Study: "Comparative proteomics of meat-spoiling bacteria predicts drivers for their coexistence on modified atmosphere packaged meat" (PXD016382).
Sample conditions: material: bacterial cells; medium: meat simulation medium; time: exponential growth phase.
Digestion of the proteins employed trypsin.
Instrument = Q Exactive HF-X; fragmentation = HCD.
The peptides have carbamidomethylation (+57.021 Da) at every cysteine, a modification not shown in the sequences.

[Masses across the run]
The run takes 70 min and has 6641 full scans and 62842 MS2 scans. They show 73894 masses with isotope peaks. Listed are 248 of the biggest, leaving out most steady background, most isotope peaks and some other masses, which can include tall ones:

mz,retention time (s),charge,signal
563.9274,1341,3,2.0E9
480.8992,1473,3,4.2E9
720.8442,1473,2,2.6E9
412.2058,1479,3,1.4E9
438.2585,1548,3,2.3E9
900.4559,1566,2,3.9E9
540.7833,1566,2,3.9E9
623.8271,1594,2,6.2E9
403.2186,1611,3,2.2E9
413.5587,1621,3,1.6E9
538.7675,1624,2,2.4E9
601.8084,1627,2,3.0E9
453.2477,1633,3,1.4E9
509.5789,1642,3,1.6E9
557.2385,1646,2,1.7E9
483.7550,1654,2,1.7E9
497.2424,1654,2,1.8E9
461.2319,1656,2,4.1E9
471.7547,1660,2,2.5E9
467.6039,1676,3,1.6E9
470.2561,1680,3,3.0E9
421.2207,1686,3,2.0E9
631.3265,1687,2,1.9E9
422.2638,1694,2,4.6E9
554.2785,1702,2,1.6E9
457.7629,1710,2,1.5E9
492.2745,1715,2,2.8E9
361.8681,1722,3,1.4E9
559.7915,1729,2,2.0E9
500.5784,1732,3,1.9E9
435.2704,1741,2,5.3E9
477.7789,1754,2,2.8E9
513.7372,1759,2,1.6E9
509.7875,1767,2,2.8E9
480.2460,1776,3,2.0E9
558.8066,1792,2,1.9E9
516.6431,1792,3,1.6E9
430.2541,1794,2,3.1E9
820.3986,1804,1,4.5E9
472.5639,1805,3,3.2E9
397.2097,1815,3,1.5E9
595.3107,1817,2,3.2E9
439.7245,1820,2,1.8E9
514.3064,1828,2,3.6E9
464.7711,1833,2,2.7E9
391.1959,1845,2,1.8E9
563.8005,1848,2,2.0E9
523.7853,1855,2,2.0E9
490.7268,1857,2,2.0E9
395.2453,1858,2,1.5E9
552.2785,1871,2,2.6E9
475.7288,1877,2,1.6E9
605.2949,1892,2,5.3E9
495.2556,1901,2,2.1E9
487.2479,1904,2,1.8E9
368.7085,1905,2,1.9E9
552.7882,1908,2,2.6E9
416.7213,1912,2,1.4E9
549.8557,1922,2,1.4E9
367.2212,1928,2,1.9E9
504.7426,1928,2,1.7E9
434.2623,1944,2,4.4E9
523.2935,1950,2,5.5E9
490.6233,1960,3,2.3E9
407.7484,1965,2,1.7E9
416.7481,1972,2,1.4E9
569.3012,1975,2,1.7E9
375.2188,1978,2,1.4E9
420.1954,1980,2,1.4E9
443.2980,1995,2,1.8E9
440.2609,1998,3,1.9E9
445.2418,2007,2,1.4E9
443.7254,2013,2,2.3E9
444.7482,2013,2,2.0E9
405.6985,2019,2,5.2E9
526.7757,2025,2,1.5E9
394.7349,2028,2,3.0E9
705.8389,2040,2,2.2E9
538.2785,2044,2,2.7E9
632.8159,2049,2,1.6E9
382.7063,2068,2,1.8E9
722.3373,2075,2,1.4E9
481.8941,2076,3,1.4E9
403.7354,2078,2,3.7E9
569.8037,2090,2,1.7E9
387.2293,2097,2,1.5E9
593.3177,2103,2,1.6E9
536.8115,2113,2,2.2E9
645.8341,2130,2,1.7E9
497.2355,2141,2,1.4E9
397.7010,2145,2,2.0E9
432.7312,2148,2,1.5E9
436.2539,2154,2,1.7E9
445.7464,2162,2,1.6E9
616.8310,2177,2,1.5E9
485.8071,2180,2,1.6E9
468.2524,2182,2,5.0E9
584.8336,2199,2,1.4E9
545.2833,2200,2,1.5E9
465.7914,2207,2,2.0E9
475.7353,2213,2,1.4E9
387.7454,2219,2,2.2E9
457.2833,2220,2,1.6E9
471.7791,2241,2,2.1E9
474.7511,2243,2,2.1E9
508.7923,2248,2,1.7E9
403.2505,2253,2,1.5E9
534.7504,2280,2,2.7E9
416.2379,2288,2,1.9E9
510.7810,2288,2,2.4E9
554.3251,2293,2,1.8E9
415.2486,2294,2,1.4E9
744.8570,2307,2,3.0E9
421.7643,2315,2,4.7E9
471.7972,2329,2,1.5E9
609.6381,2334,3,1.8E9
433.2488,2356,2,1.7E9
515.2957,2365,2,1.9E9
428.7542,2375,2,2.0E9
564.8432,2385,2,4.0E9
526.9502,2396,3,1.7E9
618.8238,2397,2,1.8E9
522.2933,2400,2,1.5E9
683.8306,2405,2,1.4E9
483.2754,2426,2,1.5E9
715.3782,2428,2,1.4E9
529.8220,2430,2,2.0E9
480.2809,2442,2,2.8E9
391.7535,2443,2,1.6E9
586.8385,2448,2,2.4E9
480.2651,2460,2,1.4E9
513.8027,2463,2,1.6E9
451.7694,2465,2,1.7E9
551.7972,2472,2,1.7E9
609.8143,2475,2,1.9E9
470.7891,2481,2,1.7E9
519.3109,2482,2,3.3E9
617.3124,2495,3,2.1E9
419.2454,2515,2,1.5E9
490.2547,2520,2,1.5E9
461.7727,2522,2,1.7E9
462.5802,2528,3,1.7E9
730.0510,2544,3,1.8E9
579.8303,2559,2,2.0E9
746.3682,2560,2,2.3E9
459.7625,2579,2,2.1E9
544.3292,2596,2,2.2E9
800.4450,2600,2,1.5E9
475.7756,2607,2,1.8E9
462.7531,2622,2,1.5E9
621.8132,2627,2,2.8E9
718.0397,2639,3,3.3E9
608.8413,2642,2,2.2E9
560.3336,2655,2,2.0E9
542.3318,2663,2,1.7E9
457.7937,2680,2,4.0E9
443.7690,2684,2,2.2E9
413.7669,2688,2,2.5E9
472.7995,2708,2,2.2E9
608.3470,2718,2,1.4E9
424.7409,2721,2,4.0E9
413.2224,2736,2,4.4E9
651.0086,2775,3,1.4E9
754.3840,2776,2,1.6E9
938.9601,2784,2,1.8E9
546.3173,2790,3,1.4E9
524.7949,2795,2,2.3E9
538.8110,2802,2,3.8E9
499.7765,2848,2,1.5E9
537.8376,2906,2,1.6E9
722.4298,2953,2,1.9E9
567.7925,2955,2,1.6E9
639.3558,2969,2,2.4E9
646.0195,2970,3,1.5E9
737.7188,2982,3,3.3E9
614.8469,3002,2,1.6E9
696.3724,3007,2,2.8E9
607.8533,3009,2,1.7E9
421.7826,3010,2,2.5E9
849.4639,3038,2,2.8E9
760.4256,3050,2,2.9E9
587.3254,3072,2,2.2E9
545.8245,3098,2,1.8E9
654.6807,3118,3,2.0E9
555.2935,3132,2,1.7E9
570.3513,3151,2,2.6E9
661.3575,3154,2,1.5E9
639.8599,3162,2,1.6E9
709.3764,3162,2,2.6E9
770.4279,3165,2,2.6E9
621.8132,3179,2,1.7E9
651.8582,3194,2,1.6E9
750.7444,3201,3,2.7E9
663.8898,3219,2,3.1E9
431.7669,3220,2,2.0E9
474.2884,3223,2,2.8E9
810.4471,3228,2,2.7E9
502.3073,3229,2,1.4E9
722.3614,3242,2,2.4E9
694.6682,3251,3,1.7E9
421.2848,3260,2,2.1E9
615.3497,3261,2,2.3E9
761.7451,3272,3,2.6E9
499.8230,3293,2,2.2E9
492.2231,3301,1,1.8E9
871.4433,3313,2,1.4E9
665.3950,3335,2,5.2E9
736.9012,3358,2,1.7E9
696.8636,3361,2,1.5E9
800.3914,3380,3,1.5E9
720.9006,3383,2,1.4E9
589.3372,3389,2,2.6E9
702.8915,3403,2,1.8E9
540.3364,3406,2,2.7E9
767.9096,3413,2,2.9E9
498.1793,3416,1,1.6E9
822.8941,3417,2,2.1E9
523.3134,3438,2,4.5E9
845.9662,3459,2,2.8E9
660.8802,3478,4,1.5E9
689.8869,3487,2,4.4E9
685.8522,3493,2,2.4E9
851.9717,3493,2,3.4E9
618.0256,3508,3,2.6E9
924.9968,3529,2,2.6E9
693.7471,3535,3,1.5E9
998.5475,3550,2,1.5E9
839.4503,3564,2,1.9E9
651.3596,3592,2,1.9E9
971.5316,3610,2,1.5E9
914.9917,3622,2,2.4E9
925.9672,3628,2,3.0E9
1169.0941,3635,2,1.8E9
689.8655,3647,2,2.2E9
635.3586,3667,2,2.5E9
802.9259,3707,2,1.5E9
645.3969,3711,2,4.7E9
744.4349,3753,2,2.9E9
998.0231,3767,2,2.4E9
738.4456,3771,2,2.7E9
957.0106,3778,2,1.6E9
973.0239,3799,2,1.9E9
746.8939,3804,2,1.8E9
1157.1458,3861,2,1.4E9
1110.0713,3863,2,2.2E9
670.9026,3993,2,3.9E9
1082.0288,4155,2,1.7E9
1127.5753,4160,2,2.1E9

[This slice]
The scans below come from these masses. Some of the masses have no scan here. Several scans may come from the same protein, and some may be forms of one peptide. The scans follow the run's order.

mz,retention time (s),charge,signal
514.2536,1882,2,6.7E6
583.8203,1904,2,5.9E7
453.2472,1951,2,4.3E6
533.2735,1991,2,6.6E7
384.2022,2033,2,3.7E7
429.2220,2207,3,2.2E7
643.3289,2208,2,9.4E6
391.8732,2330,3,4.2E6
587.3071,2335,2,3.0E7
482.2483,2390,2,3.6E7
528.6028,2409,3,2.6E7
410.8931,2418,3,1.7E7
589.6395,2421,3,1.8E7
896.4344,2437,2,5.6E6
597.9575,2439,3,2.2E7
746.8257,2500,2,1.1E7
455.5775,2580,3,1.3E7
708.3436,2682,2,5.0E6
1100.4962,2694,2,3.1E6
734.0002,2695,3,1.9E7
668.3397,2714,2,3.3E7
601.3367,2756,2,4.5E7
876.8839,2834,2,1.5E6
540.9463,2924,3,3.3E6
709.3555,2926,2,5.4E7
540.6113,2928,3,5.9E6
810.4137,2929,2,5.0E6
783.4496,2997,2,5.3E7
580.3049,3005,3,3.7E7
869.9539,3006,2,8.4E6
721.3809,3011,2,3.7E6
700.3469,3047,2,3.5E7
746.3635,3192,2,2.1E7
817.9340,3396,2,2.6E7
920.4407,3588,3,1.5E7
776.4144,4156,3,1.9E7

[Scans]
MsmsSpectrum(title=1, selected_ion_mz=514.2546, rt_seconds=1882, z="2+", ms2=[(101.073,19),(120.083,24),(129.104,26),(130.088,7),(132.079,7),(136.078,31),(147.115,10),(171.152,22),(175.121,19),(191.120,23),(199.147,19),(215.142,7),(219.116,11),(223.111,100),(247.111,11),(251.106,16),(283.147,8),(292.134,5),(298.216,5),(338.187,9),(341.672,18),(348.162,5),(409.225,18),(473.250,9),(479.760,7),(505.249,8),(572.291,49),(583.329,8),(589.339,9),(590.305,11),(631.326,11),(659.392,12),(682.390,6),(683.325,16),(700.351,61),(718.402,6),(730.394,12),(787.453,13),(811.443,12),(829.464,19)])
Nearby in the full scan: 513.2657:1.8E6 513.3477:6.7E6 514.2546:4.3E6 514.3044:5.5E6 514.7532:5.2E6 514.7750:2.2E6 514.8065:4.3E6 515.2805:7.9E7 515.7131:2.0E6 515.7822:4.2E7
Marked peaks: 101.07 = a1; 136.08 = immonium Y; 175.12 = y1; 292.13 = b2; 505.25 = precursor-H2O^2; 589.34 = y5
Candidate: QYM[Oxidation]SDIVR
Conf.: strong

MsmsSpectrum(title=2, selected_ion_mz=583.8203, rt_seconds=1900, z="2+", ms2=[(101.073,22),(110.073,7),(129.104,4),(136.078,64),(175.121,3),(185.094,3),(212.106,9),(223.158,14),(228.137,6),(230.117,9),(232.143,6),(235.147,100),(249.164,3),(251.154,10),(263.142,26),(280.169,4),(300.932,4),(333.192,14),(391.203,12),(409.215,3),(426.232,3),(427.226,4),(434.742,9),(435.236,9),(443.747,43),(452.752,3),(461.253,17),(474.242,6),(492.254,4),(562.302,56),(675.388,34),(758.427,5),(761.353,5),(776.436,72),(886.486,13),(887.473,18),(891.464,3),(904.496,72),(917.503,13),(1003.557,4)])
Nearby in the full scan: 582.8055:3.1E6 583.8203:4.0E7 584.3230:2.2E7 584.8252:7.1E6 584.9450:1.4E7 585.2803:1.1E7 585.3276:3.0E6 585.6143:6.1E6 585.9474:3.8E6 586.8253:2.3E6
Marked peaks: 101.07 = immonium Q; 136.08 = immonium Y; 175.12 = y1; 212.11 = internal QT-H2O; 228.14 = internal VQ; 230.12 = internal QT; 232.14 = y2; 235.15 = a2; 263.14 = b2; 333.19 = y3; 391.20 = b3; 443.75 = y8-H2O^2; 452.75 = y8^2; 461.25 = y4; 474.24 = b4-H2O; 492.25 = b4; 562.30 = y5; 675.39 = y6; 758.43 = y7-H2O; 776.44 = y7; 886.49 = y8-H2O; 887.47 = y8-NH3; 904.50 = y8; 1003.56 = y9
Candidate: YVQTLTQTGR
Conf.: very strong

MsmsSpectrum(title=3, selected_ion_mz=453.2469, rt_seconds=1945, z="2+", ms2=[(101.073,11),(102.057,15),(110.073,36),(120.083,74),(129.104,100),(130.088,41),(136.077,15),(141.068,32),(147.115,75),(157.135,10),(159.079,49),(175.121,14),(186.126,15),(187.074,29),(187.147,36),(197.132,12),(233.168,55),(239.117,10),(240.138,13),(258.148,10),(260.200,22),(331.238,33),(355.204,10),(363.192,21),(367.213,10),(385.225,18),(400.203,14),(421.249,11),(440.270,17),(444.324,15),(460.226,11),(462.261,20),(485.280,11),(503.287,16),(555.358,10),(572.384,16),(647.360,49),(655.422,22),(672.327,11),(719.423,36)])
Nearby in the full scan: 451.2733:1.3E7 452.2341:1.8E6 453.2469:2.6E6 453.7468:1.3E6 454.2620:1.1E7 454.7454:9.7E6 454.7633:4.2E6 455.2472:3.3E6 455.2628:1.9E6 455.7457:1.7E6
Marked peaks: 101.07 = immonium Q; 102.06 = immonium E; 129.10 = y1-H2O; 130.09 = y1-NH3; 147.12 = y1; 159.08 = a2; 187.07 = b2; 260.20 = y2; 331.24 = y3; 421.25 = precursor-CH4SO^2; 444.32 = y4; 460.23 = internal M[Oxidation]QIA; 555.36 = y5-NH3; 572.38 = y5; 655.42 = y6-CH4SO; 719.42 = y6
Candidate: GEM[Oxidation]QIALK
Conf.: very strong

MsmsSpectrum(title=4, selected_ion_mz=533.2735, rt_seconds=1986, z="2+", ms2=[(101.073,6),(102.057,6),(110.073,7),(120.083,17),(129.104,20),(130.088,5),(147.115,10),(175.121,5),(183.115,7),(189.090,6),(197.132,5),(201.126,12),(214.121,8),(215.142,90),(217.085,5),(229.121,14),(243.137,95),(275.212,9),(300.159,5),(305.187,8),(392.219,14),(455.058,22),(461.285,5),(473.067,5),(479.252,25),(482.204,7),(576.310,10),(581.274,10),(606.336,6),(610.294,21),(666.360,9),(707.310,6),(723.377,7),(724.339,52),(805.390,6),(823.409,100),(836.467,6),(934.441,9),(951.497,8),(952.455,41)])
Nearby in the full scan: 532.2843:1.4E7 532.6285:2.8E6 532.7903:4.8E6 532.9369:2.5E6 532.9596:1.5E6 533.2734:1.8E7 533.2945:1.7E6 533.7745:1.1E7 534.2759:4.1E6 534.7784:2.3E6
Marked peaks: 102.06 = immonium E; 129.10 = y1-H2O; 130.09 = y1-NH3; 147.12 = y1; 201.13 = internal EV-CO; 214.12 = internal VN; 215.14 = a2; 229.12 = internal EV; 243.14 = b2; 305.19 = y3; 392.22 = y4; 479.25 = y5; 610.29 = y6; 707.31 = y7-NH3; 724.34 = y7; 823.41 = y8; 934.44 = y9-H2O; 952.46 = y9
Candidate: IEVNMSSGTK
Conf.: very strong

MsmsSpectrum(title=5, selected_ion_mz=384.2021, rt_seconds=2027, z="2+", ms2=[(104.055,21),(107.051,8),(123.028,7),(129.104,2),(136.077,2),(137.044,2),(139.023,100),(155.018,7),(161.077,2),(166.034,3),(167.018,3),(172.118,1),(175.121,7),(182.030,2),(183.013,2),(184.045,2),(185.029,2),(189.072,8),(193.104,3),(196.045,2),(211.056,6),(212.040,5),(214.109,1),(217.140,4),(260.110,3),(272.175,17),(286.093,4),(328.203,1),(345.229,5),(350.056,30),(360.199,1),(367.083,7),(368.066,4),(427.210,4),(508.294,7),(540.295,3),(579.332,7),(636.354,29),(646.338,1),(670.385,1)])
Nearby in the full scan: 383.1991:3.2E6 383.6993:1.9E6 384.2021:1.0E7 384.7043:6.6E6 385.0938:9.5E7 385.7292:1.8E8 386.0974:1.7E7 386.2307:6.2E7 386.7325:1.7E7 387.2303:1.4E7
Marked peaks: 104.06 = immonium M; 136.08 = immonium Y; 161.08 = a2; 175.12 = y1; 189.07 = b2; 260.11 = b3; 328.20 = y3-NH3; 345.23 = y3; 508.29 = y4; 579.33 = y5; 636.35 = y6
Candidate: MGAYGIR
Conf.: very strong

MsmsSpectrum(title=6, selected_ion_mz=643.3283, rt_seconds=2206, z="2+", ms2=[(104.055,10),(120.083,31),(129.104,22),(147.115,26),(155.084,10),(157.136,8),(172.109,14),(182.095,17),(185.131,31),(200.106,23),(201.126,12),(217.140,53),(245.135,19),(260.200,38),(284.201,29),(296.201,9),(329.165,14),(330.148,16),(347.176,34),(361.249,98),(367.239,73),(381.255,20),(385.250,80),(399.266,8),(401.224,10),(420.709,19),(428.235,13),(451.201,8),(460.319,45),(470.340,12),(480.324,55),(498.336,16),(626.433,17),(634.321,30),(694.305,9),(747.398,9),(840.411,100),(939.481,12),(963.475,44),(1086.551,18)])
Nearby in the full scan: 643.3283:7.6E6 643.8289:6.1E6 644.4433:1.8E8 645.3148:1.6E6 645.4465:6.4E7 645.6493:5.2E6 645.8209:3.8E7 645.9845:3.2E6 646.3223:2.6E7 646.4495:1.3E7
Marked peaks: 120.08 = immonium F; 129.10 = y1-H2O; 147.12 = y1; 172.11 = a2; 182.10 = b2-H2O; 200.11 = b2; 329.17 = b3-H2O; 330.15 = b3-NH3; 347.18 = b3; 420.71 = y7^2; 428.24 = b4-H2O; 451.20 = internal PSHE; 634.32 = precursor-H2O^2; 694.31 = internal PSHEGW; 840.41 = y7; 939.48 = y8; 1086.55 = y9
Candidate: QAFVPSHEGWK
Conf.: strong

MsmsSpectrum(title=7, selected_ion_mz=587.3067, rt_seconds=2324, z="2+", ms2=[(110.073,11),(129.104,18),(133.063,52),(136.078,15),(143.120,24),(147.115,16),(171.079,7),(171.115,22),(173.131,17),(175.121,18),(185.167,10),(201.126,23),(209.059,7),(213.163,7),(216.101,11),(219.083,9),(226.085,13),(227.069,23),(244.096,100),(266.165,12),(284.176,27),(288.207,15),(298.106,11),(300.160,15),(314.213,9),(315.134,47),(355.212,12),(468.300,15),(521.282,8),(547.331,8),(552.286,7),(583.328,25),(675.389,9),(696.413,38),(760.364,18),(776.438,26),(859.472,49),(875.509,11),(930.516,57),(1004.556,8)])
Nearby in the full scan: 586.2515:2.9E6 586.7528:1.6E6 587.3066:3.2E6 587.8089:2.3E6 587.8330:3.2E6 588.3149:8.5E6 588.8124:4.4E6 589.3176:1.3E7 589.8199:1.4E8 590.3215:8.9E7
Marked peaks: 110.07 = immonium H; 129.10 = y1-H2O; 136.08 = immonium Y; 147.12 = y1; 216.10 = a2; 226.09 = b2-H2O; 227.07 = b2-NH3; 244.10 = b2; 266.17 = y2-H2O; 284.18 = y2; 298.11 = b3-NH3; 300.16 = internal DLA; 315.13 = b3; 355.21 = y3; 468.30 = y4; 521.28 = y9-NH3^2; 583.33 = y5; 696.41 = y6; 859.47 = y7; 930.52 = y8
Candidate: DQAYLDLAHK
Conf.: very strong

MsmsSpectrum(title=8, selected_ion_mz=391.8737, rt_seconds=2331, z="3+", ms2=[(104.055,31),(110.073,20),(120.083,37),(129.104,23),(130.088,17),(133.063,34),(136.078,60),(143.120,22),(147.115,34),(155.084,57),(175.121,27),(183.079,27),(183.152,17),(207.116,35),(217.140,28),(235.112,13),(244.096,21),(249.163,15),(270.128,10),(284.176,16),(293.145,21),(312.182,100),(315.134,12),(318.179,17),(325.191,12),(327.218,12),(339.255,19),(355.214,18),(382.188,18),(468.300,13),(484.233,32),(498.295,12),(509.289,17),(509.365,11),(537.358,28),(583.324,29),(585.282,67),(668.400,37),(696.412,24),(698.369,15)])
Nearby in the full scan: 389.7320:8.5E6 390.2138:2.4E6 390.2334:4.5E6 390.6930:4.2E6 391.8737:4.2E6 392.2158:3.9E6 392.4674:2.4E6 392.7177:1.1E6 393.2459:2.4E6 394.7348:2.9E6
Same neutral mass as scan 7, at another charge and at about the same time. The peaks in common include scan 7's b2, b3, y1, y2, y3, y4, y5 and y6.
Marked peaks: 110.07 = immonium H; 129.10 = y1-H2O; 130.09 = y1-NH3; 136.08 = immonium Y; 147.12 = y1; 244.10 = b2; 284.18 = y2; 315.13 = b3; 355.21 = y3; 468.30 = y4; 583.32 = y5; 696.41 = y6
Candidate: DQAYLDLAHK
Conf.: very strong

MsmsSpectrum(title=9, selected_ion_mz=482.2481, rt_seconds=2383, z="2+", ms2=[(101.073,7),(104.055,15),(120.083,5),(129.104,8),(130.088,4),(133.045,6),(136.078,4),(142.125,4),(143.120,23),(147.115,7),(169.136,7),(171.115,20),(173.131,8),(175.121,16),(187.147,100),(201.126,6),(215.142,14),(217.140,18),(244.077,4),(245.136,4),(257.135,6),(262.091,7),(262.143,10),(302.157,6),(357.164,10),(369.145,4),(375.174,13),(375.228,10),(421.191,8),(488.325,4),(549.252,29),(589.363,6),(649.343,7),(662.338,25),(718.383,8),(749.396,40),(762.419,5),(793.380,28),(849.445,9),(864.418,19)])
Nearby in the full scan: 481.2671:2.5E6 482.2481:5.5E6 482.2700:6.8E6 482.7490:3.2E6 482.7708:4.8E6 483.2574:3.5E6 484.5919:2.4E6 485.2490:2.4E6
Marked peaks: 101.07 = immonium Q; 104.06 = immonium M; 143.12 = a2; 171.12 = b2; 175.12 = y1; 302.16 = b3; 421.19 = y3; 549.25 = y4; 662.34 = y5; 793.38 = y6; 864.42 = y7
Candidate: VAMIQMDR
Conf.: very strong
Further peaks fit a co-eluting peptide: TICTIIDK, charge 2, m/z 482.27; its peaks: 147.12 = y1; 215.14 = b2; 262.14 = y2; 375.17 = b3; 375.23 = y3; 589.36 = y5; 749.40 = y6

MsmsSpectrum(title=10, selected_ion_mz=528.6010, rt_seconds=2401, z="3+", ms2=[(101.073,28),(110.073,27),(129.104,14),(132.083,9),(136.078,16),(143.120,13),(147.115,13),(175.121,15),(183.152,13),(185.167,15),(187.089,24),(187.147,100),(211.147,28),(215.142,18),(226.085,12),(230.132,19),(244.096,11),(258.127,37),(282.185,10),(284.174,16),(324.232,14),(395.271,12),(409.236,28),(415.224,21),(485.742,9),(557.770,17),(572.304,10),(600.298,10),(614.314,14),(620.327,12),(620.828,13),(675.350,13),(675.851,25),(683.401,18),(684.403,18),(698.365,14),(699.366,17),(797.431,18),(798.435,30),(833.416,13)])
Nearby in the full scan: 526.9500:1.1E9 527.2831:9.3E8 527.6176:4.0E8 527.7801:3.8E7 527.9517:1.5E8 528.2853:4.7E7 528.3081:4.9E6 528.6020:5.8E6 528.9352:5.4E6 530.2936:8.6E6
Marked peaks: 110.07 = immonium H; 136.08 = immonium Y; 175.12 = y1; 226.09 = b2-H2O; 244.10 = b2; 409.24 = y3; 485.74 = y7^2; 557.77 = y9^2; 572.30 = y4; 833.42 = y6
Candidate: ENLLGSHNFYPHR
Conf.: very strong

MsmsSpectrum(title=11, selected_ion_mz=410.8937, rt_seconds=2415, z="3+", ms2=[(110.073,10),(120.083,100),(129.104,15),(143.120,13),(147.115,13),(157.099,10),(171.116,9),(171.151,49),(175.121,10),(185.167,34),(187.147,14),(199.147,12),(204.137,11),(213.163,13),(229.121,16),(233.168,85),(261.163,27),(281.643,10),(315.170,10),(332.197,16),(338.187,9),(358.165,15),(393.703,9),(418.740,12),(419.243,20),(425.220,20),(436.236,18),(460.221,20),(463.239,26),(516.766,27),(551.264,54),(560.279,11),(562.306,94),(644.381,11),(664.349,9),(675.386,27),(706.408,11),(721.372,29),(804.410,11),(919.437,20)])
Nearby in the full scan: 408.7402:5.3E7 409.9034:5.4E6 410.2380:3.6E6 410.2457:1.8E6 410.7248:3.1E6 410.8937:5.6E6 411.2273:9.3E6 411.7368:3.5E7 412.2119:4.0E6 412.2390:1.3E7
Marked peaks: 110.07 = immonium H; 171.15 = a2; 175.12 = y1; 199.15 = b2; 281.64 = y4^2; 338.19 = y2; 358.17 = internal LDE; 393.70 = y6-H2O^2; 425.22 = y3; 460.22 = y7^2; 516.77 = y8^2; 804.41 = y6; 919.44 = y7
Candidate: VVLDELHSYR
Conf.: very strong

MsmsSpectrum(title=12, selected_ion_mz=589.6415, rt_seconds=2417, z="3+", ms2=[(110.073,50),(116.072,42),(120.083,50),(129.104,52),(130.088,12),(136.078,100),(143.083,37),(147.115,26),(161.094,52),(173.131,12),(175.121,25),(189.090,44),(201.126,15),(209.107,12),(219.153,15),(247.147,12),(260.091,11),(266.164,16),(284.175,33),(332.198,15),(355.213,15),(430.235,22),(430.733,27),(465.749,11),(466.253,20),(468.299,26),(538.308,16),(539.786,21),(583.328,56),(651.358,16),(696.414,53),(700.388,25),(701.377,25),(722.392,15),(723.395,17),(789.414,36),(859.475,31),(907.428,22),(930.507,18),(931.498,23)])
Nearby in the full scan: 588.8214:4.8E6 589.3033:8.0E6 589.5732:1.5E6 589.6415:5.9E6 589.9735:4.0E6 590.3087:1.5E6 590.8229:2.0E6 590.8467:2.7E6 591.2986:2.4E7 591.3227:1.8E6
Marked peaks: 110.07 = immonium H; 120.08 = immonium F; 129.10 = y1-H2O; 130.09 = y1-NH3; 136.08 = immonium Y; 147.12 = y1; 161.09 = a2; 189.09 = b2; 209.11 = internal AH; 266.16 = y2-H2O; 284.18 = y2; 355.21 = y3; 468.30 = y4; 583.33 = y5; 651.36 = y11^2; 696.41 = y6; 789.41 = y13^2; 859.48 = y7; 907.43 = b8
Candidate: STFEKDQAYLDLAHK selected as M+1
Conf.: very strong

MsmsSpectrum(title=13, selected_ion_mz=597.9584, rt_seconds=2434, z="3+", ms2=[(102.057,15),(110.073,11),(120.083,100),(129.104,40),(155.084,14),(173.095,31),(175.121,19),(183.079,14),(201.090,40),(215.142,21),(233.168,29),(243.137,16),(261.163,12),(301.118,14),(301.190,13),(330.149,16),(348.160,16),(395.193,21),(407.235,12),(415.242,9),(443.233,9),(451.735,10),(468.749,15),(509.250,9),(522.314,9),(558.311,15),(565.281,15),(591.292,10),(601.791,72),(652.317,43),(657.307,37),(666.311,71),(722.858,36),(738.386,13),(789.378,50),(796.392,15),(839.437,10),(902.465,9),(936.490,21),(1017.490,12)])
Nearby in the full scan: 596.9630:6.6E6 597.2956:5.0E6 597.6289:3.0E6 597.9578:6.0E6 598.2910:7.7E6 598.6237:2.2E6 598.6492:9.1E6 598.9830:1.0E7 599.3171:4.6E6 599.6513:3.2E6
Marked peaks: 102.06 = a1; 110.07 = immonium H; 120.08 = immonium F; 173.10 = a2; 175.12 = y1; 183.08 = b2-H2O; 201.09 = b2; 215.14 = internal LE-CO; 233.17 = internal FL-CO; 243.14 = internal LE; 261.16 = internal FL; 301.12 = internal GQD; 330.15 = b3-H2O; 348.16 = b3; 395.19 = y7^2; 443.23 = b4-H2O; 451.74 = y8^2; 509.25 = y9^2; 565.28 = y5; 601.79 = y11^2; 652.32 = y6; 657.31 = y12-H2O^2; 666.31 = y12^2; 722.86 = y13^2; 789.38 = y7; 796.39 = y14^2; 902.47 = y8; 1017.49 = y9
Candidate: EAFLEGQDIHSSTAMR
Conf.: very strong

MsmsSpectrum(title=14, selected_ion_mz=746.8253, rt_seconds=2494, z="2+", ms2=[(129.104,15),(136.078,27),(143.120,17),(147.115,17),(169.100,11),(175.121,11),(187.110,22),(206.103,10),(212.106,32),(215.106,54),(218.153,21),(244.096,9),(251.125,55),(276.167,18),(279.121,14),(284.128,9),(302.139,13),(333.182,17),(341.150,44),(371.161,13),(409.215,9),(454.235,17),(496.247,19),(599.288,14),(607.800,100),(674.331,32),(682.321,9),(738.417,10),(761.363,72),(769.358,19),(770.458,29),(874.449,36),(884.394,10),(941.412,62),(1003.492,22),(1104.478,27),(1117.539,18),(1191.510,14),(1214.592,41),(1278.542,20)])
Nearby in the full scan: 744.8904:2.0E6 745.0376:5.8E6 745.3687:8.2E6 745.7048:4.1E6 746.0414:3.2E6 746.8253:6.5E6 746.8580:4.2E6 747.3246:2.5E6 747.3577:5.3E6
Marked peaks: 129.10 = y1-H2O; 136.08 = immonium Y; 147.12 = y1; 187.11 = a2; 215.11 = b2; 218.15 = y2; 284.13 = b3-H2O; 302.14 = b3; 333.18 = y3; 371.16 = b4-H2O; 496.25 = y4; 769.36 = y6; 884.39 = y7; 941.41 = y8; 1104.48 = y9; 1191.51 = y10; 1278.54 = y11
Candidate: VDSSYGDSWYDAK
Conf.: very strong
Further peaks fit a co-eluting peptide: MFPNELSGGEQQR, charge 2, m/z 746.86; its peaks: 175.12 = y1; 279.12 = b2; 674.33 = y6; 761.36 = y7; 874.45 = y8; 1003.49 = y9; 1117.54 = y10; 1214.59 = y11

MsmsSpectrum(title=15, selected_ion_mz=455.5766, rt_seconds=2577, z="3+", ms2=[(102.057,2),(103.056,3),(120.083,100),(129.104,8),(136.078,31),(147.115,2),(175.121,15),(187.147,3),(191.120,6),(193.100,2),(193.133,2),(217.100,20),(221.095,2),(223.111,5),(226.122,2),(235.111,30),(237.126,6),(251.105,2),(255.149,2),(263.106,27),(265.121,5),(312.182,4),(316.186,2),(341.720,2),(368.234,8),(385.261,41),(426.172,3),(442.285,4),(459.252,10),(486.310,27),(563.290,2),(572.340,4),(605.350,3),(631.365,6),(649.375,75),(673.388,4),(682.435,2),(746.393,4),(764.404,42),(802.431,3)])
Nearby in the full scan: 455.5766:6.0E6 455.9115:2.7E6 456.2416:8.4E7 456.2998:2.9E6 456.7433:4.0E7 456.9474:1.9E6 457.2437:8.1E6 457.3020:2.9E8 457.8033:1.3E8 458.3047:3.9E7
Marked peaks: 102.06 = immonium E; 120.08 = immonium F; 136.08 = immonium Y; 175.12 = y1; 226.12 = b2-H2O; 312.18 = y2; 459.25 = y3; 563.29 = b5; 572.34 = y4; 673.39 = y5; 802.43 = y6
Candidate: DKGYVETLFHR
Conf.: very strong
Further peaks fit a co-eluting peptide: FDYTPLR, charge 2, m/z 456.24; its peaks: 263.11 = b2; 385.26 = y3; 426.17 = b3; 486.31 = y4; 649.38 = y5; 764.40 = y6

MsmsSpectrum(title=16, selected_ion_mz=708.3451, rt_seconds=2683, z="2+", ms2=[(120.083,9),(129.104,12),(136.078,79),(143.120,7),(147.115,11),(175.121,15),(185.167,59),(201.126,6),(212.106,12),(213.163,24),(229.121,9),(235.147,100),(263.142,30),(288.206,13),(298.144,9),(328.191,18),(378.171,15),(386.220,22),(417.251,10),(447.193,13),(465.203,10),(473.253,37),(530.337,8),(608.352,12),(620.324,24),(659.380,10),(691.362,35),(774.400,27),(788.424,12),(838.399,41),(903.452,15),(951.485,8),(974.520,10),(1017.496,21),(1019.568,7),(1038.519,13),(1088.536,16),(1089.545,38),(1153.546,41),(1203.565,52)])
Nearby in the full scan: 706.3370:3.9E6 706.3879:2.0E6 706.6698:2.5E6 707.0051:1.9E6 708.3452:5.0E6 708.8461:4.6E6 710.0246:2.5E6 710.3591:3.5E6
Marked peaks: 120.08 = immonium F; 136.08 = immonium Y; 175.12 = y1; 201.13 = internal SI; 212.11 = internal PN; 235.15 = a2; 263.14 = b2; 378.17 = b3; 386.22 = y3; 447.19 = b4-H2O; 465.20 = b4; 473.25 = y4; 620.32 = y5; 691.36 = y6; 774.40 = y7-CH4SO; 838.40 = y7; 951.49 = y8; 974.52 = y9-CH4SO; 1038.52 = y9; 1089.55 = y10-CH4SO; 1153.55 = y10
Candidate: YVDSIM[Oxidation]AFSPNR
Conf.: very strong
Further peaks fit a co-eluting peptide: VLDANDEEIELR, charge 2, m/z 708.36; its peaks: 213.16 = b2; 288.21 = y2; 328.19 = b3; 417.25 = y3; 530.34 = y4; 659.38 = y5; 788.42 = y6; 903.45 = y7; 1017.50 = y8; 1088.54 = y9; 1203.57 = y10

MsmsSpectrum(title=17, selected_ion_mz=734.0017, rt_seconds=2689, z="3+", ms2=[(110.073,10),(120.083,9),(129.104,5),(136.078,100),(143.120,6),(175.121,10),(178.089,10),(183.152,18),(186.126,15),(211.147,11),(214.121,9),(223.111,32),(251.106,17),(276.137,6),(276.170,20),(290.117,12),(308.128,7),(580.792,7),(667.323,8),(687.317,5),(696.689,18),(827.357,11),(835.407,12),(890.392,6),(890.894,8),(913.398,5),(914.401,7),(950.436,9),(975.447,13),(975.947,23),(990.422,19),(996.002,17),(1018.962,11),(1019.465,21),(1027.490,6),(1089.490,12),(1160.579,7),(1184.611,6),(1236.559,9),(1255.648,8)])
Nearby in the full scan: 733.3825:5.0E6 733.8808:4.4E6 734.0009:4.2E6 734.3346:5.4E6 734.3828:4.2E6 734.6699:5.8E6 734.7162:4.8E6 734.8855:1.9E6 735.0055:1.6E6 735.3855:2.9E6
Marked peaks: 110.07 = immonium H; 120.08 = immonium F; 136.08 = immonium Y; 175.12 = y1; 223.11 = a2; 251.11 = b2; 290.12 = b3-H2O; 308.13 = b3; 667.32 = y5; 687.32 = b11^2; 890.39 = y13^2; 890.89 = y13^2 M+1; 975.45 = y15^2; 975.95 = y15^2 M+1; 990.42 = y7; 1018.96 = y16^2; 1019.47 = y16^2 M+1; 1089.49 = y8; 1236.56 = y9
Candidate: YSGLEYNHFVYCSNQYR
Conf.: very strong

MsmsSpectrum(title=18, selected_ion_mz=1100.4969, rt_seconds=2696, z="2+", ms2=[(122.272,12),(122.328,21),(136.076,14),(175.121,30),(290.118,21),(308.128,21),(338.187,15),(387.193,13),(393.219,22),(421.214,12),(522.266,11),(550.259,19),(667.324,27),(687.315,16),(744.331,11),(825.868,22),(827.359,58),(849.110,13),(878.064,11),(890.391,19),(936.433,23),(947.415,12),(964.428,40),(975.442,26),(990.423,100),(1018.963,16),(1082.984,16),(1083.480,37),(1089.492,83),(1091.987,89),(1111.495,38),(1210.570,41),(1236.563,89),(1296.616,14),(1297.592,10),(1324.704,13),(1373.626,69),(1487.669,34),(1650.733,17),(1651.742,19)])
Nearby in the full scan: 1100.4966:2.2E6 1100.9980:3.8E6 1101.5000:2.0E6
The same neutral mass as scan 17, in a different charge state and at about the same time. Recurring here: that scan's y1, y5, y7, y8, y9, y13^2, y15^2 and y16^2.
Marked peaks: 136.08 = immonium Y; 175.12 = y1; 290.12 = b3-H2O; 308.13 = b3; 338.19 = y2; 387.19 = internal SGLE; 393.22 = a4; 421.21 = b4; 522.27 = a5; 550.26 = b5; 667.32 = y5; 687.32 = b11^2; 744.33 = y11^2; 825.87 = y12^2; 890.39 = y13^2; 936.43 = a8; 964.43 = b8; 975.44 = y15^2; 990.42 = y7; 1018.96 = y16^2; 1089.49 = y8; 1091.99 = precursor-NH3^2; 1111.50 = b9; 1210.57 = b10; 1236.56 = y9; 1373.63 = b11; 1487.67 = y11; 1650.73 = y12; 1651.74 = y12 M+1
Candidate: YSGLEYNHFVYCSNQYR
Conf.: very strong

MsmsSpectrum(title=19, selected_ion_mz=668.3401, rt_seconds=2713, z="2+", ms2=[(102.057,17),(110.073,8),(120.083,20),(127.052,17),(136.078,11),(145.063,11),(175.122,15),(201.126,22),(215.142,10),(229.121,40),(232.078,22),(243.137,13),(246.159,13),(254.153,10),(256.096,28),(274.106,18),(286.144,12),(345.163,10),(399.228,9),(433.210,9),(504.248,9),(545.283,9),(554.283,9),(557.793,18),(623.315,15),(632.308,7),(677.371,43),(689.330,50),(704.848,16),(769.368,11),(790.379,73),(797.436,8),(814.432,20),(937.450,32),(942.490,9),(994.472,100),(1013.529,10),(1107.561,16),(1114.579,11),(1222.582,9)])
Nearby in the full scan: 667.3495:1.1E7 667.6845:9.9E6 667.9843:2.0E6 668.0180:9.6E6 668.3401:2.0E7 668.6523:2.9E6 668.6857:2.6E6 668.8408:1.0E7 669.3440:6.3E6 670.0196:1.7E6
Marked peaks: 102.06 = immonium E; 120.08 = immonium F; 175.12 = y1; 201.13 = a2; 229.12 = b2; 246.16 = y2; 286.14 = internal DIG; 399.23 = b4; 504.25 = y4; 554.28 = y10^2; 632.31 = y5; 689.33 = y6; 790.38 = y7; 937.45 = y8; 994.47 = y9; 1107.56 = y10; 1222.58 = y11
Candidate: LDIGFTGQEEAR
Conf.: strong
Alternative assignments: LDLGFTGQEEAR (very weak)

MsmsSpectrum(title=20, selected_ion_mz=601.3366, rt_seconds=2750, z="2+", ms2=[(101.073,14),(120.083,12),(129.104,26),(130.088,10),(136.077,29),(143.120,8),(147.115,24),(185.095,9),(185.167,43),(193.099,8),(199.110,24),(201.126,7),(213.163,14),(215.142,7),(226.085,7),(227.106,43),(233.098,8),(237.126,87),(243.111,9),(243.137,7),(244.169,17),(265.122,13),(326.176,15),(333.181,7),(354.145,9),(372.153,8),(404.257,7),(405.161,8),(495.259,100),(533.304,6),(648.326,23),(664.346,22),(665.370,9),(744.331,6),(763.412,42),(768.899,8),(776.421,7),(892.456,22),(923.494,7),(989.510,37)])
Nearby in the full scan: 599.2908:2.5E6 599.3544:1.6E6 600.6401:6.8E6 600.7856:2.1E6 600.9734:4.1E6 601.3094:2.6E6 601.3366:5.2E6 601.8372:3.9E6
Marked peaks: 129.10 = y1-H2O; 130.09 = y1-NH3; 147.12 = y1; 185.17 = a2; 199.11 = internal PE-CO; 213.16 = b2; 227.11 = internal PE; 326.18 = internal VPE; 404.26 = y4; 495.26 = y9^2; 533.30 = y5; 664.35 = y6; 763.41 = y7; 892.46 = y8; 989.51 = y9
Candidate: LVPEVMESAVK
Conf.: very strong

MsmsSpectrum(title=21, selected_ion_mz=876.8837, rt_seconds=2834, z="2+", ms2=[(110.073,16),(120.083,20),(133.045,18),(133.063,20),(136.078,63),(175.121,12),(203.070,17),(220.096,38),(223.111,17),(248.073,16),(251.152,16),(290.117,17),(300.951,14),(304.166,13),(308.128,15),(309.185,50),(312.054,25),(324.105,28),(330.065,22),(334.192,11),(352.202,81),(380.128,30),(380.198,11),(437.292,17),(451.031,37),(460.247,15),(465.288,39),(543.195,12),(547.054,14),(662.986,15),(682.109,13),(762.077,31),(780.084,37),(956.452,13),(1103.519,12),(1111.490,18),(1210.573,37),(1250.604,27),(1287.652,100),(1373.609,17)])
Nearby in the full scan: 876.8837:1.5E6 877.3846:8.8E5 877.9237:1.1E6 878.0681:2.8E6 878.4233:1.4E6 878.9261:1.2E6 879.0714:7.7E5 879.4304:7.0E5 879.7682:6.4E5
Against scan 18, the neutral mass is about 447.23 Da lighter. Recurring here: scan 18's b3, b9 and b10. Shifted by that mass: that scan's y5 to 220.10 (y2 here), y7 to 543.20 (y4 here).
Marked peaks: 110.07 = immonium H; 120.08 = immonium F; 133.05 = immonium C(cam); 133.06 = y1; 136.08 = immonium Y; 203.07 = y2-NH3; 220.10 = y2; 223.11 = a2; 290.12 = b3-H2O; 308.13 = b3; 380.13 = y3; 543.20 = y4; 1111.49 = b9; 1210.57 = b10
Candidate: YSGLEYNHFVYCSN
Conf.: strong

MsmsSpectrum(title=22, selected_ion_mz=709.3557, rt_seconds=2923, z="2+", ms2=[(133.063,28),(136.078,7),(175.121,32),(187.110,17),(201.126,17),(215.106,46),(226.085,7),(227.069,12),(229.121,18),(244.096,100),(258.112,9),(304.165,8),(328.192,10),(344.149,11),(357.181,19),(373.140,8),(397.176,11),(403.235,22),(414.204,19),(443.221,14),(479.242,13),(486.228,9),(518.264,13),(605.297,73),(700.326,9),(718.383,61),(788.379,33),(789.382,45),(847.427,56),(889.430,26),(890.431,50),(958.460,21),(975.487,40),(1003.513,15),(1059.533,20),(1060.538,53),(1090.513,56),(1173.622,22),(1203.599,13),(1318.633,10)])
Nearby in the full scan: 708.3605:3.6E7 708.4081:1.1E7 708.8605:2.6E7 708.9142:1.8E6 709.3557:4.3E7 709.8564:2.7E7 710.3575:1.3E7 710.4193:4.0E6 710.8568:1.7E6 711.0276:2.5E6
Marked peaks: 175.12 = y1; 187.11 = a2; 201.13 = internal IS; 215.11 = b2; 229.12 = internal DL; 244.10 = internal DQ; 258.11 = internal QE; 304.17 = y2; 328.19 = b3; 344.15 = internal DLD; 357.18 = internal LDQ; 373.14 = internal DQE; 403.24 = y3; 443.22 = b4; 479.24 = y8-H2O^2; 486.23 = internal LDQE; 518.26 = y4; 605.30 = y5; 700.33 = b6; 718.38 = y6; 847.43 = y7; 958.46 = y8-NH3; 975.49 = y8; 1090.51 = y9; 1203.60 = y10; 1318.63 = y11
Candidate: VDLDQEISDVER
Conf.: very strong

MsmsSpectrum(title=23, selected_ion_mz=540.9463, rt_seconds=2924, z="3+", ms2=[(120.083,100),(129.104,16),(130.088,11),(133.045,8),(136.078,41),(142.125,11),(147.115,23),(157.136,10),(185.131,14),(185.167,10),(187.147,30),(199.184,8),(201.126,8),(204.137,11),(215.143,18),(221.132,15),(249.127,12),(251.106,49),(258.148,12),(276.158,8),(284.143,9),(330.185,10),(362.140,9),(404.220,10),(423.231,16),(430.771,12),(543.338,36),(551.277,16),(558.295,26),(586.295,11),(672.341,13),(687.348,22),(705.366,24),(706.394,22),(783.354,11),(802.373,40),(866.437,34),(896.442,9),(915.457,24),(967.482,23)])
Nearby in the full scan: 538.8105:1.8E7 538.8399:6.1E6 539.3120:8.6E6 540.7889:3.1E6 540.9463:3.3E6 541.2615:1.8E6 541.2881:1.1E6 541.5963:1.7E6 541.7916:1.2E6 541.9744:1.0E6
Marked peaks: 120.08 = immonium F; 129.10 = y1-H2O; 130.09 = y1-NH3; 136.08 = immonium Y; 147.12 = y1; 221.13 = internal TF-CO; 249.13 = internal TF; 258.15 = b2; 276.16 = y2; 423.23 = y3; 558.30 = b5; 586.30 = y4; 687.35 = y5; 705.37 = b6; 802.37 = y6; 915.46 = y7
Candidate: KEAQTFIDTYFEK selected as M+1
Conf.: very strong

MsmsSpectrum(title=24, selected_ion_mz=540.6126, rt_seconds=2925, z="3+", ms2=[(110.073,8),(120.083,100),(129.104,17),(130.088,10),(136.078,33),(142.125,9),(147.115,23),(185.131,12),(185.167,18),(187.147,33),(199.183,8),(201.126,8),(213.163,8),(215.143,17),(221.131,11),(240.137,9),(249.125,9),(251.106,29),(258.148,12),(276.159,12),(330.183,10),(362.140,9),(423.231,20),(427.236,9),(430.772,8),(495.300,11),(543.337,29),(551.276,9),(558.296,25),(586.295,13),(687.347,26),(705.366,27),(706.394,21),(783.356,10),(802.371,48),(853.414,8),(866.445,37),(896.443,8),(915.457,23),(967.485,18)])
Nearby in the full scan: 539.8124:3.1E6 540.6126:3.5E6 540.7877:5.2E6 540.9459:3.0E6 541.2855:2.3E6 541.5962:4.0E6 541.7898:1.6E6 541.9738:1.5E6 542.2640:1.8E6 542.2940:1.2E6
Marked peaks: 120.08 = immonium F; 129.10 = y1-H2O; 130.09 = y1-NH3; 136.08 = immonium Y; 147.12 = y1; 221.13 = internal TF-CO; 240.14 = b2-H2O; 249.13 = internal TF; 258.15 = b2; 276.16 = y2; 423.23 = y3; 558.30 = b5; 586.30 = y4; 687.35 = y5; 705.37 = b6; 802.37 = y6; 915.46 = y7
Candidate: KEAQTFIDTYFEK
Conf.: very strong

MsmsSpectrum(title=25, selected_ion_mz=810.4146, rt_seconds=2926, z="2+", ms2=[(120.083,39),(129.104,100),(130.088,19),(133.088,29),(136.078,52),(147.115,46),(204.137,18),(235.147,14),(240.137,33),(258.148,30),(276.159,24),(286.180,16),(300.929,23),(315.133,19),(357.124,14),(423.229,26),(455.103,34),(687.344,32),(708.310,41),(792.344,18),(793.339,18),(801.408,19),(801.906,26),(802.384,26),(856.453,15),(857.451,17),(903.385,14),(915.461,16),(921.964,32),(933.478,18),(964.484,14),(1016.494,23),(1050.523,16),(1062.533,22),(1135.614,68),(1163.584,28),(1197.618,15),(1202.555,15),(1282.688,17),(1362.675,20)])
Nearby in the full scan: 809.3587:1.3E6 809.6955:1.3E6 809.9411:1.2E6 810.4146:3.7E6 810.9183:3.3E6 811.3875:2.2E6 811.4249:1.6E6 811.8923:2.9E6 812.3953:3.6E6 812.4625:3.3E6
The same neutral mass as scan 24, at another charge and at about the same time. Recurring here: that scan's b2, y1, y2, y3, y5 and y7.
Marked peaks: 120.08 = immonium F; 129.10 = y1-H2O; 130.09 = y1-NH3; 136.08 = immonium Y; 147.12 = y1; 240.14 = b2-H2O; 258.15 = b2; 276.16 = y2; 423.23 = y3; 687.34 = y5; 801.41 = precursor-H2O^2; 801.91 = precursor-NH3^2; 915.46 = y7; 933.48 = b8; 1062.53 = y8; 1163.58 = y9; 1362.68 = y11
Candidate: KEAQTFIDTYFEK
Conf.: very strong

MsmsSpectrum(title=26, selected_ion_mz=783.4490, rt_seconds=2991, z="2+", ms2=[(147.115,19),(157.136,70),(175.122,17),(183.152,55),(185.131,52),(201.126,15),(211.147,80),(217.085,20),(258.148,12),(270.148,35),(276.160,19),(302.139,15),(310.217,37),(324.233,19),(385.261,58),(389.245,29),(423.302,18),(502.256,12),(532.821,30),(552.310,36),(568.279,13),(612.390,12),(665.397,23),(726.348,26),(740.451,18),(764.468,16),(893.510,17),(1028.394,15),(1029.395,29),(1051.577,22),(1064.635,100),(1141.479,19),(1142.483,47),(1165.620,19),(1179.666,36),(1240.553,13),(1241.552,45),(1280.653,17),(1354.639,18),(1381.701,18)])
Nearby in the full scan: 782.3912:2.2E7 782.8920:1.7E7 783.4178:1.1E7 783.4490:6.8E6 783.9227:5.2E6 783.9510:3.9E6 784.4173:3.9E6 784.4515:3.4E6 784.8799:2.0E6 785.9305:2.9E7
Marked peaks: 175.12 = y1; 201.13 = b2; 270.15 = b3-H2O; 302.14 = internal SVD; 324.23 = internal IPI; 385.26 = y3; 502.26 = b5; 532.82 = y9^2; 612.39 = y5; 740.45 = y6; 1064.64 = y9; 1179.67 = y10
Candidate: LSSVDPNLQNIPIR
Conf.: very strong
Further peaks fit a co-eluting peptide: ALTDNGTEVLYLEK, charge 2, m/z 783.42; its peaks: 147.12 = y1; 185.13 = b2; 276.16 = y2; 389.25 = y3; 552.31 = y4; 665.40 = y5; 764.47 = y6; 893.51 = y7; 1051.58 = y9; 1165.62 = y10; 1280.65 = y11; 1381.70 = y12

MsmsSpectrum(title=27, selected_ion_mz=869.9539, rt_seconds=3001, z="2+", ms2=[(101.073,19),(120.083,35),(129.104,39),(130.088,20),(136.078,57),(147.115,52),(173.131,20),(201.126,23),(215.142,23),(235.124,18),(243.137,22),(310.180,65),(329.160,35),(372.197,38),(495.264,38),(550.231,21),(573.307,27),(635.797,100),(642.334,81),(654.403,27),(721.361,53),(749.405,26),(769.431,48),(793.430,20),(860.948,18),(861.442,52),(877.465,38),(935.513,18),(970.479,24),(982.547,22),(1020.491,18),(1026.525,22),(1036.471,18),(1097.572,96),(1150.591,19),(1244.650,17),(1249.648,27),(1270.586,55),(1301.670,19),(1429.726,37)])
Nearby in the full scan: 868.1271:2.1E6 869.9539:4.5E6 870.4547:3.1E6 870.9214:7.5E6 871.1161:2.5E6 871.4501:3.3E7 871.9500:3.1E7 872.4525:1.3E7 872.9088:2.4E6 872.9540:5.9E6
Marked peaks: 101.07 = immonium Q; 120.08 = immonium F; 129.10 = y1-H2O; 130.09 = y1-NH3; 136.08 = immonium Y; 147.12 = y1; 310.18 = y2; 329.16 = b3; 495.26 = y4; 642.33 = y5; 654.40 = b6; 769.43 = b7; 860.95 = precursor-H2O^2; 861.44 = precursor-NH3^2; 970.48 = y8; 982.55 = b9; 1097.57 = b10; 1244.65 = b11; 1301.67 = b12; 1429.73 = b13
Candidate: RGDLLVDNVDFGQYK
Conf.: very strong

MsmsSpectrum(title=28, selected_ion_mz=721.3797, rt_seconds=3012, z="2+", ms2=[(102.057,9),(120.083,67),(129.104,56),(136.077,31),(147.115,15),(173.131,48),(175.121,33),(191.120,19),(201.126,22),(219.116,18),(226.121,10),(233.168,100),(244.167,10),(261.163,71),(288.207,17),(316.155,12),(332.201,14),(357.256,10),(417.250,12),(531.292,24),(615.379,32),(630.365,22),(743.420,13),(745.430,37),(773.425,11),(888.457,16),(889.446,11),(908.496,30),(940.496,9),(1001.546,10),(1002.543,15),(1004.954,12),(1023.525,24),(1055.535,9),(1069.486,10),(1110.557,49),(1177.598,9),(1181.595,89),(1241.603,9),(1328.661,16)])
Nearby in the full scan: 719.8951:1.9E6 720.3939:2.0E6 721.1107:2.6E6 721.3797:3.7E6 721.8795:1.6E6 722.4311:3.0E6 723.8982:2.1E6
Marked peaks: 102.06 = immonium E; 120.08 = immonium F; 136.08 = immonium Y; 175.12 = y1; 191.12 = internal FA-CO; 219.12 = internal FA; 233.17 = a2; 261.16 = b2; 288.21 = y2; 332.20 = b3; 417.25 = y3; 745.43 = y6; 908.50 = y7; 1023.53 = y8; 1110.56 = y9; 1181.60 = y10; 1328.66 = y11
Candidate: IFASDYSQIELR
Conf.: very strong

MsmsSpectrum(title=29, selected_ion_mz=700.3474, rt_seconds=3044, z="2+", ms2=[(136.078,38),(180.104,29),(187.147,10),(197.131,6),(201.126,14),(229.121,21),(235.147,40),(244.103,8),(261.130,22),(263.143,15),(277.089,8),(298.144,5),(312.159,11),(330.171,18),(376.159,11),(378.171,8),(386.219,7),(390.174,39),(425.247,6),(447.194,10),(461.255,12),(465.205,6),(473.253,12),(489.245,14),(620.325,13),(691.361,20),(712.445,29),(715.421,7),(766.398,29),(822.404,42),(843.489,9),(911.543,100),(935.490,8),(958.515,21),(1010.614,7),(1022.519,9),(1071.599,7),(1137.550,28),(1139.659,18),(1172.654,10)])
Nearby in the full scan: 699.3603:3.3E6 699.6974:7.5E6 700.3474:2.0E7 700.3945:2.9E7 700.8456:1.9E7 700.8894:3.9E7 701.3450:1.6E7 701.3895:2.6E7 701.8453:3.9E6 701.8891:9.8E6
Against scan 16, the neutral mass is about 16.00 Da lighter. Recurring here: that scan's b2, b3, b4, y3, y4, y5 and y6. Shifted by that mass: that scan's y7 to 822.40, y8 to 935.49, y9 to 1022.52, y10 to 1137.55.
Marked peaks: 136.08 = immonium Y; 235.15 = a2; 263.14 = b2; 378.17 = b3; 386.22 = y3; 447.19 = b4-H2O; 465.21 = b4; 473.25 = y4; 620.33 = y5; 691.36 = y6; 822.40 = y7; 935.49 = y8; 1022.52 = y9; 1137.55 = y10
Candidate: YVDSIMAFSPNR
Conf.: very strong
Further peaks fit a co-eluting peptide: IM[Oxidation]EVPVGEALIGR, charge 2, m/z 700.39; its peaks: 261.13 = b2; 390.17 = b3; 489.25 = b4; 715.42 = y7; 911.54 = y9; 1010.61 = y10; 1139.66 = y11

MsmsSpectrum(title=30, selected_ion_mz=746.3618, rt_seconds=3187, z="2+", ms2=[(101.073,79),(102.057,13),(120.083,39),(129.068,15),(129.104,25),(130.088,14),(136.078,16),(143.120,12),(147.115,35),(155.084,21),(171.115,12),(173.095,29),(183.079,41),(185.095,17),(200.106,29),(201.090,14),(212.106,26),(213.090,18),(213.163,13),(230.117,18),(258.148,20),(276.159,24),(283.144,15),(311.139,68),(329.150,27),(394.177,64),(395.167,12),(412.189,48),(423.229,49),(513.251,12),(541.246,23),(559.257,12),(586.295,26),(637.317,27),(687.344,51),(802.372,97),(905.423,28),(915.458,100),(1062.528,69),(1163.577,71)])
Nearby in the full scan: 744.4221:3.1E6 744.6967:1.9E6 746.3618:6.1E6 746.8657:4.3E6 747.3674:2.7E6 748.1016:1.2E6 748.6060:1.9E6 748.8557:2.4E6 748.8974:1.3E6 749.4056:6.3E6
Against scan 25, the neutral mass is about 128.11 Da lighter. Recurring here: scan 25's y1, y2, y3, y5, y7, y8 and y9.
Marked peaks: 101.07 = immonium Q; 102.06 = a1; 120.08 = immonium F; 129.10 = y1-H2O; 130.09 = y1-NH3; 136.08 = immonium Y; 147.12 = y1; 173.10 = a2; 183.08 = b2-H2O; 200.11 = internal AQ; 201.09 = b2; 212.11 = internal QT-H2O; 230.12 = internal QT; 258.15 = y2-H2O; 276.16 = y2; 311.14 = b3-H2O; 329.15 = b3; 412.19 = b4-H2O; 423.23 = y3; 559.26 = b5-H2O; 586.30 = y4; 637.32 = y10-H2O^2; 687.34 = y5; 802.37 = y6; 915.46 = y7; 1062.53 = y8; 1163.58 = y9
Candidate: EAQTFIDTYFEK
Conf.: very strong

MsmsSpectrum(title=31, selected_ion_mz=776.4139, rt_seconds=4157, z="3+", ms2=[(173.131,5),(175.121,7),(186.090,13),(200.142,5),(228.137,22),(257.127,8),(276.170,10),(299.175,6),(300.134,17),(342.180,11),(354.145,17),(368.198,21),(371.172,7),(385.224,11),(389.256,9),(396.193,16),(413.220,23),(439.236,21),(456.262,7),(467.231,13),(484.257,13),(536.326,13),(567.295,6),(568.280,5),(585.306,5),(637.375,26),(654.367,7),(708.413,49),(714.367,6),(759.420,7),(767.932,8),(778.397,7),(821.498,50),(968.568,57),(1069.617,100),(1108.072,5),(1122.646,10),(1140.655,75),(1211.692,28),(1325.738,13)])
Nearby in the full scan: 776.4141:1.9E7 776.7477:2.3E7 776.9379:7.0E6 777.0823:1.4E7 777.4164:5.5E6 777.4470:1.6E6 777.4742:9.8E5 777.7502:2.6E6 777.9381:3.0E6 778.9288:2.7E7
Marked peaks: 173.13 = a2; 276.17 = y2-H2O; 778.40 = y6
Candidate: ISDDELFLLDFLKPWSNFK
Conf.: weak

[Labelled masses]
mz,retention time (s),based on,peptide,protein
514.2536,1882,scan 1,QYM[Oxidation]SDIVR,polA
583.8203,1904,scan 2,YVQTLTQTGR,polA
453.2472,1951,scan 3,GEM[Oxidation]QIALK,DUF871 domain-containing protein (A0AAW9JRN1)
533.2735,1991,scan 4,IEVNMSSGTK,DUF871 domain-containing protein (A0AAW9JRN1)
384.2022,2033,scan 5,MGAYGIR,DUF871 domain-containing protein (A0AAW9JRN1)
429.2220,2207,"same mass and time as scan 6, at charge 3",QAFVPSHEGWK,polA
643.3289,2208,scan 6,QAFVPSHEGWK,polA
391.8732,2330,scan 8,DQAYLDLAHK,DUF871 domain-containing protein (A0AAW9JRN1)
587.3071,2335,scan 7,DQAYLDLAHK,DUF871 domain-containing protein (A0AAW9JRN1)
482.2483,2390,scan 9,VAMIQMDR,polA
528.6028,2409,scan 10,ENLLGSHNFYPHR,DUF871 domain-containing protein (A0AAW9JRN1)
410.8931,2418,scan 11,VVLDELHSYR,DUF871 domain-containing protein (A0AAW9JRN1)
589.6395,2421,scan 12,STFEKDQAYLDLAHK selected as M+1,DUF871 domain-containing protein (A0AAW9JRN1)
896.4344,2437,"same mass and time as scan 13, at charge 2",EAFLEGQDIHSSTAMR,polA
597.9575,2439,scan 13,EAFLEGQDIHSSTAMR,polA
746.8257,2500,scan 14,VDSSYGDSWYDAK,polA
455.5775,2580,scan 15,DKGYVETLFHR,polA
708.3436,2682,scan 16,YVDSIM[Oxidation]AFSPNR,DUF871 domain-containing protein (A0AAW9JRN1)
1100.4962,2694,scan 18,YSGLEYNHFVYCSNQYR,DUF871 domain-containing protein (A0AAW9JRN1)
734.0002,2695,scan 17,YSGLEYNHFVYCSNQYR,DUF871 domain-containing protein (A0AAW9JRN1)
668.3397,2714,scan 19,LDIGFTGQEEAR,DUF871 domain-containing protein (A0AAW9JRN1)
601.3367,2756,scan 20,LVPEVMESAVK,polA
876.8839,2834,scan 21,YSGLEYNHFVYCSN,DUF871 domain-containing protein (A0AAW9JRN1)
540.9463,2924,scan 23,KEAQTFIDTYFEK selected as M+1,polA
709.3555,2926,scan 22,VDLDQEISDVER,DUF871 domain-containing protein (A0AAW9JRN1)
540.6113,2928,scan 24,KEAQTFIDTYFEK,polA
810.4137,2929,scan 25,KEAQTFIDTYFEK,polA
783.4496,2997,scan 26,LSSVDPNLQNIPIR,polA
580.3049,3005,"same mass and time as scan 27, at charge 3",RGDLLVDNVDFGQYK,DUF871 domain-containing protein (A0AAW9JRN1)
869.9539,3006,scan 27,RGDLLVDNVDFGQYK,DUF871 domain-containing protein (A0AAW9JRN1)
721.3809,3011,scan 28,IFASDYSQIELR,polA
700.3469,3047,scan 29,YVDSIMAFSPNR,DUF871 domain-containing protein (A0AAW9JRN1)
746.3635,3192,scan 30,EAQTFIDTYFEK,polA
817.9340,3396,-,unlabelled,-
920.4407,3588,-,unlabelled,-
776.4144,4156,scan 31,ISDDELFLLDFLKPWSNFK (uncertain),"DUF871 domain-containing protein (A0AAW9JRN1), if the peptide is right"

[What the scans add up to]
- Scans 1, 2, 6, 9, 13, 14, 15, 20, 23, 24, 25, 26, 28 and 30: 12 peptides of DNA polymerase I (polA, A0AAW9K2K1). These scans cover residues 615-638, 647-669, 682-697, 740-752, 758-765, 769-779, 816-823, 857-867 and 874-886 of its 886 residues.
- Scans 3, 4, 5, 7, 8, 10, 11, 12, 16, 17, 18, 19, 21, 22, 27 and 29: 13 peptides of DUF871 domain-containing protein (RAK27_05845, A0AAW9JRN1). These scans cover residues 13-27, 90-108, 118-169, 250-261, 263-272 and 304-326 of its 363 residues. Scan 31 may belong here too.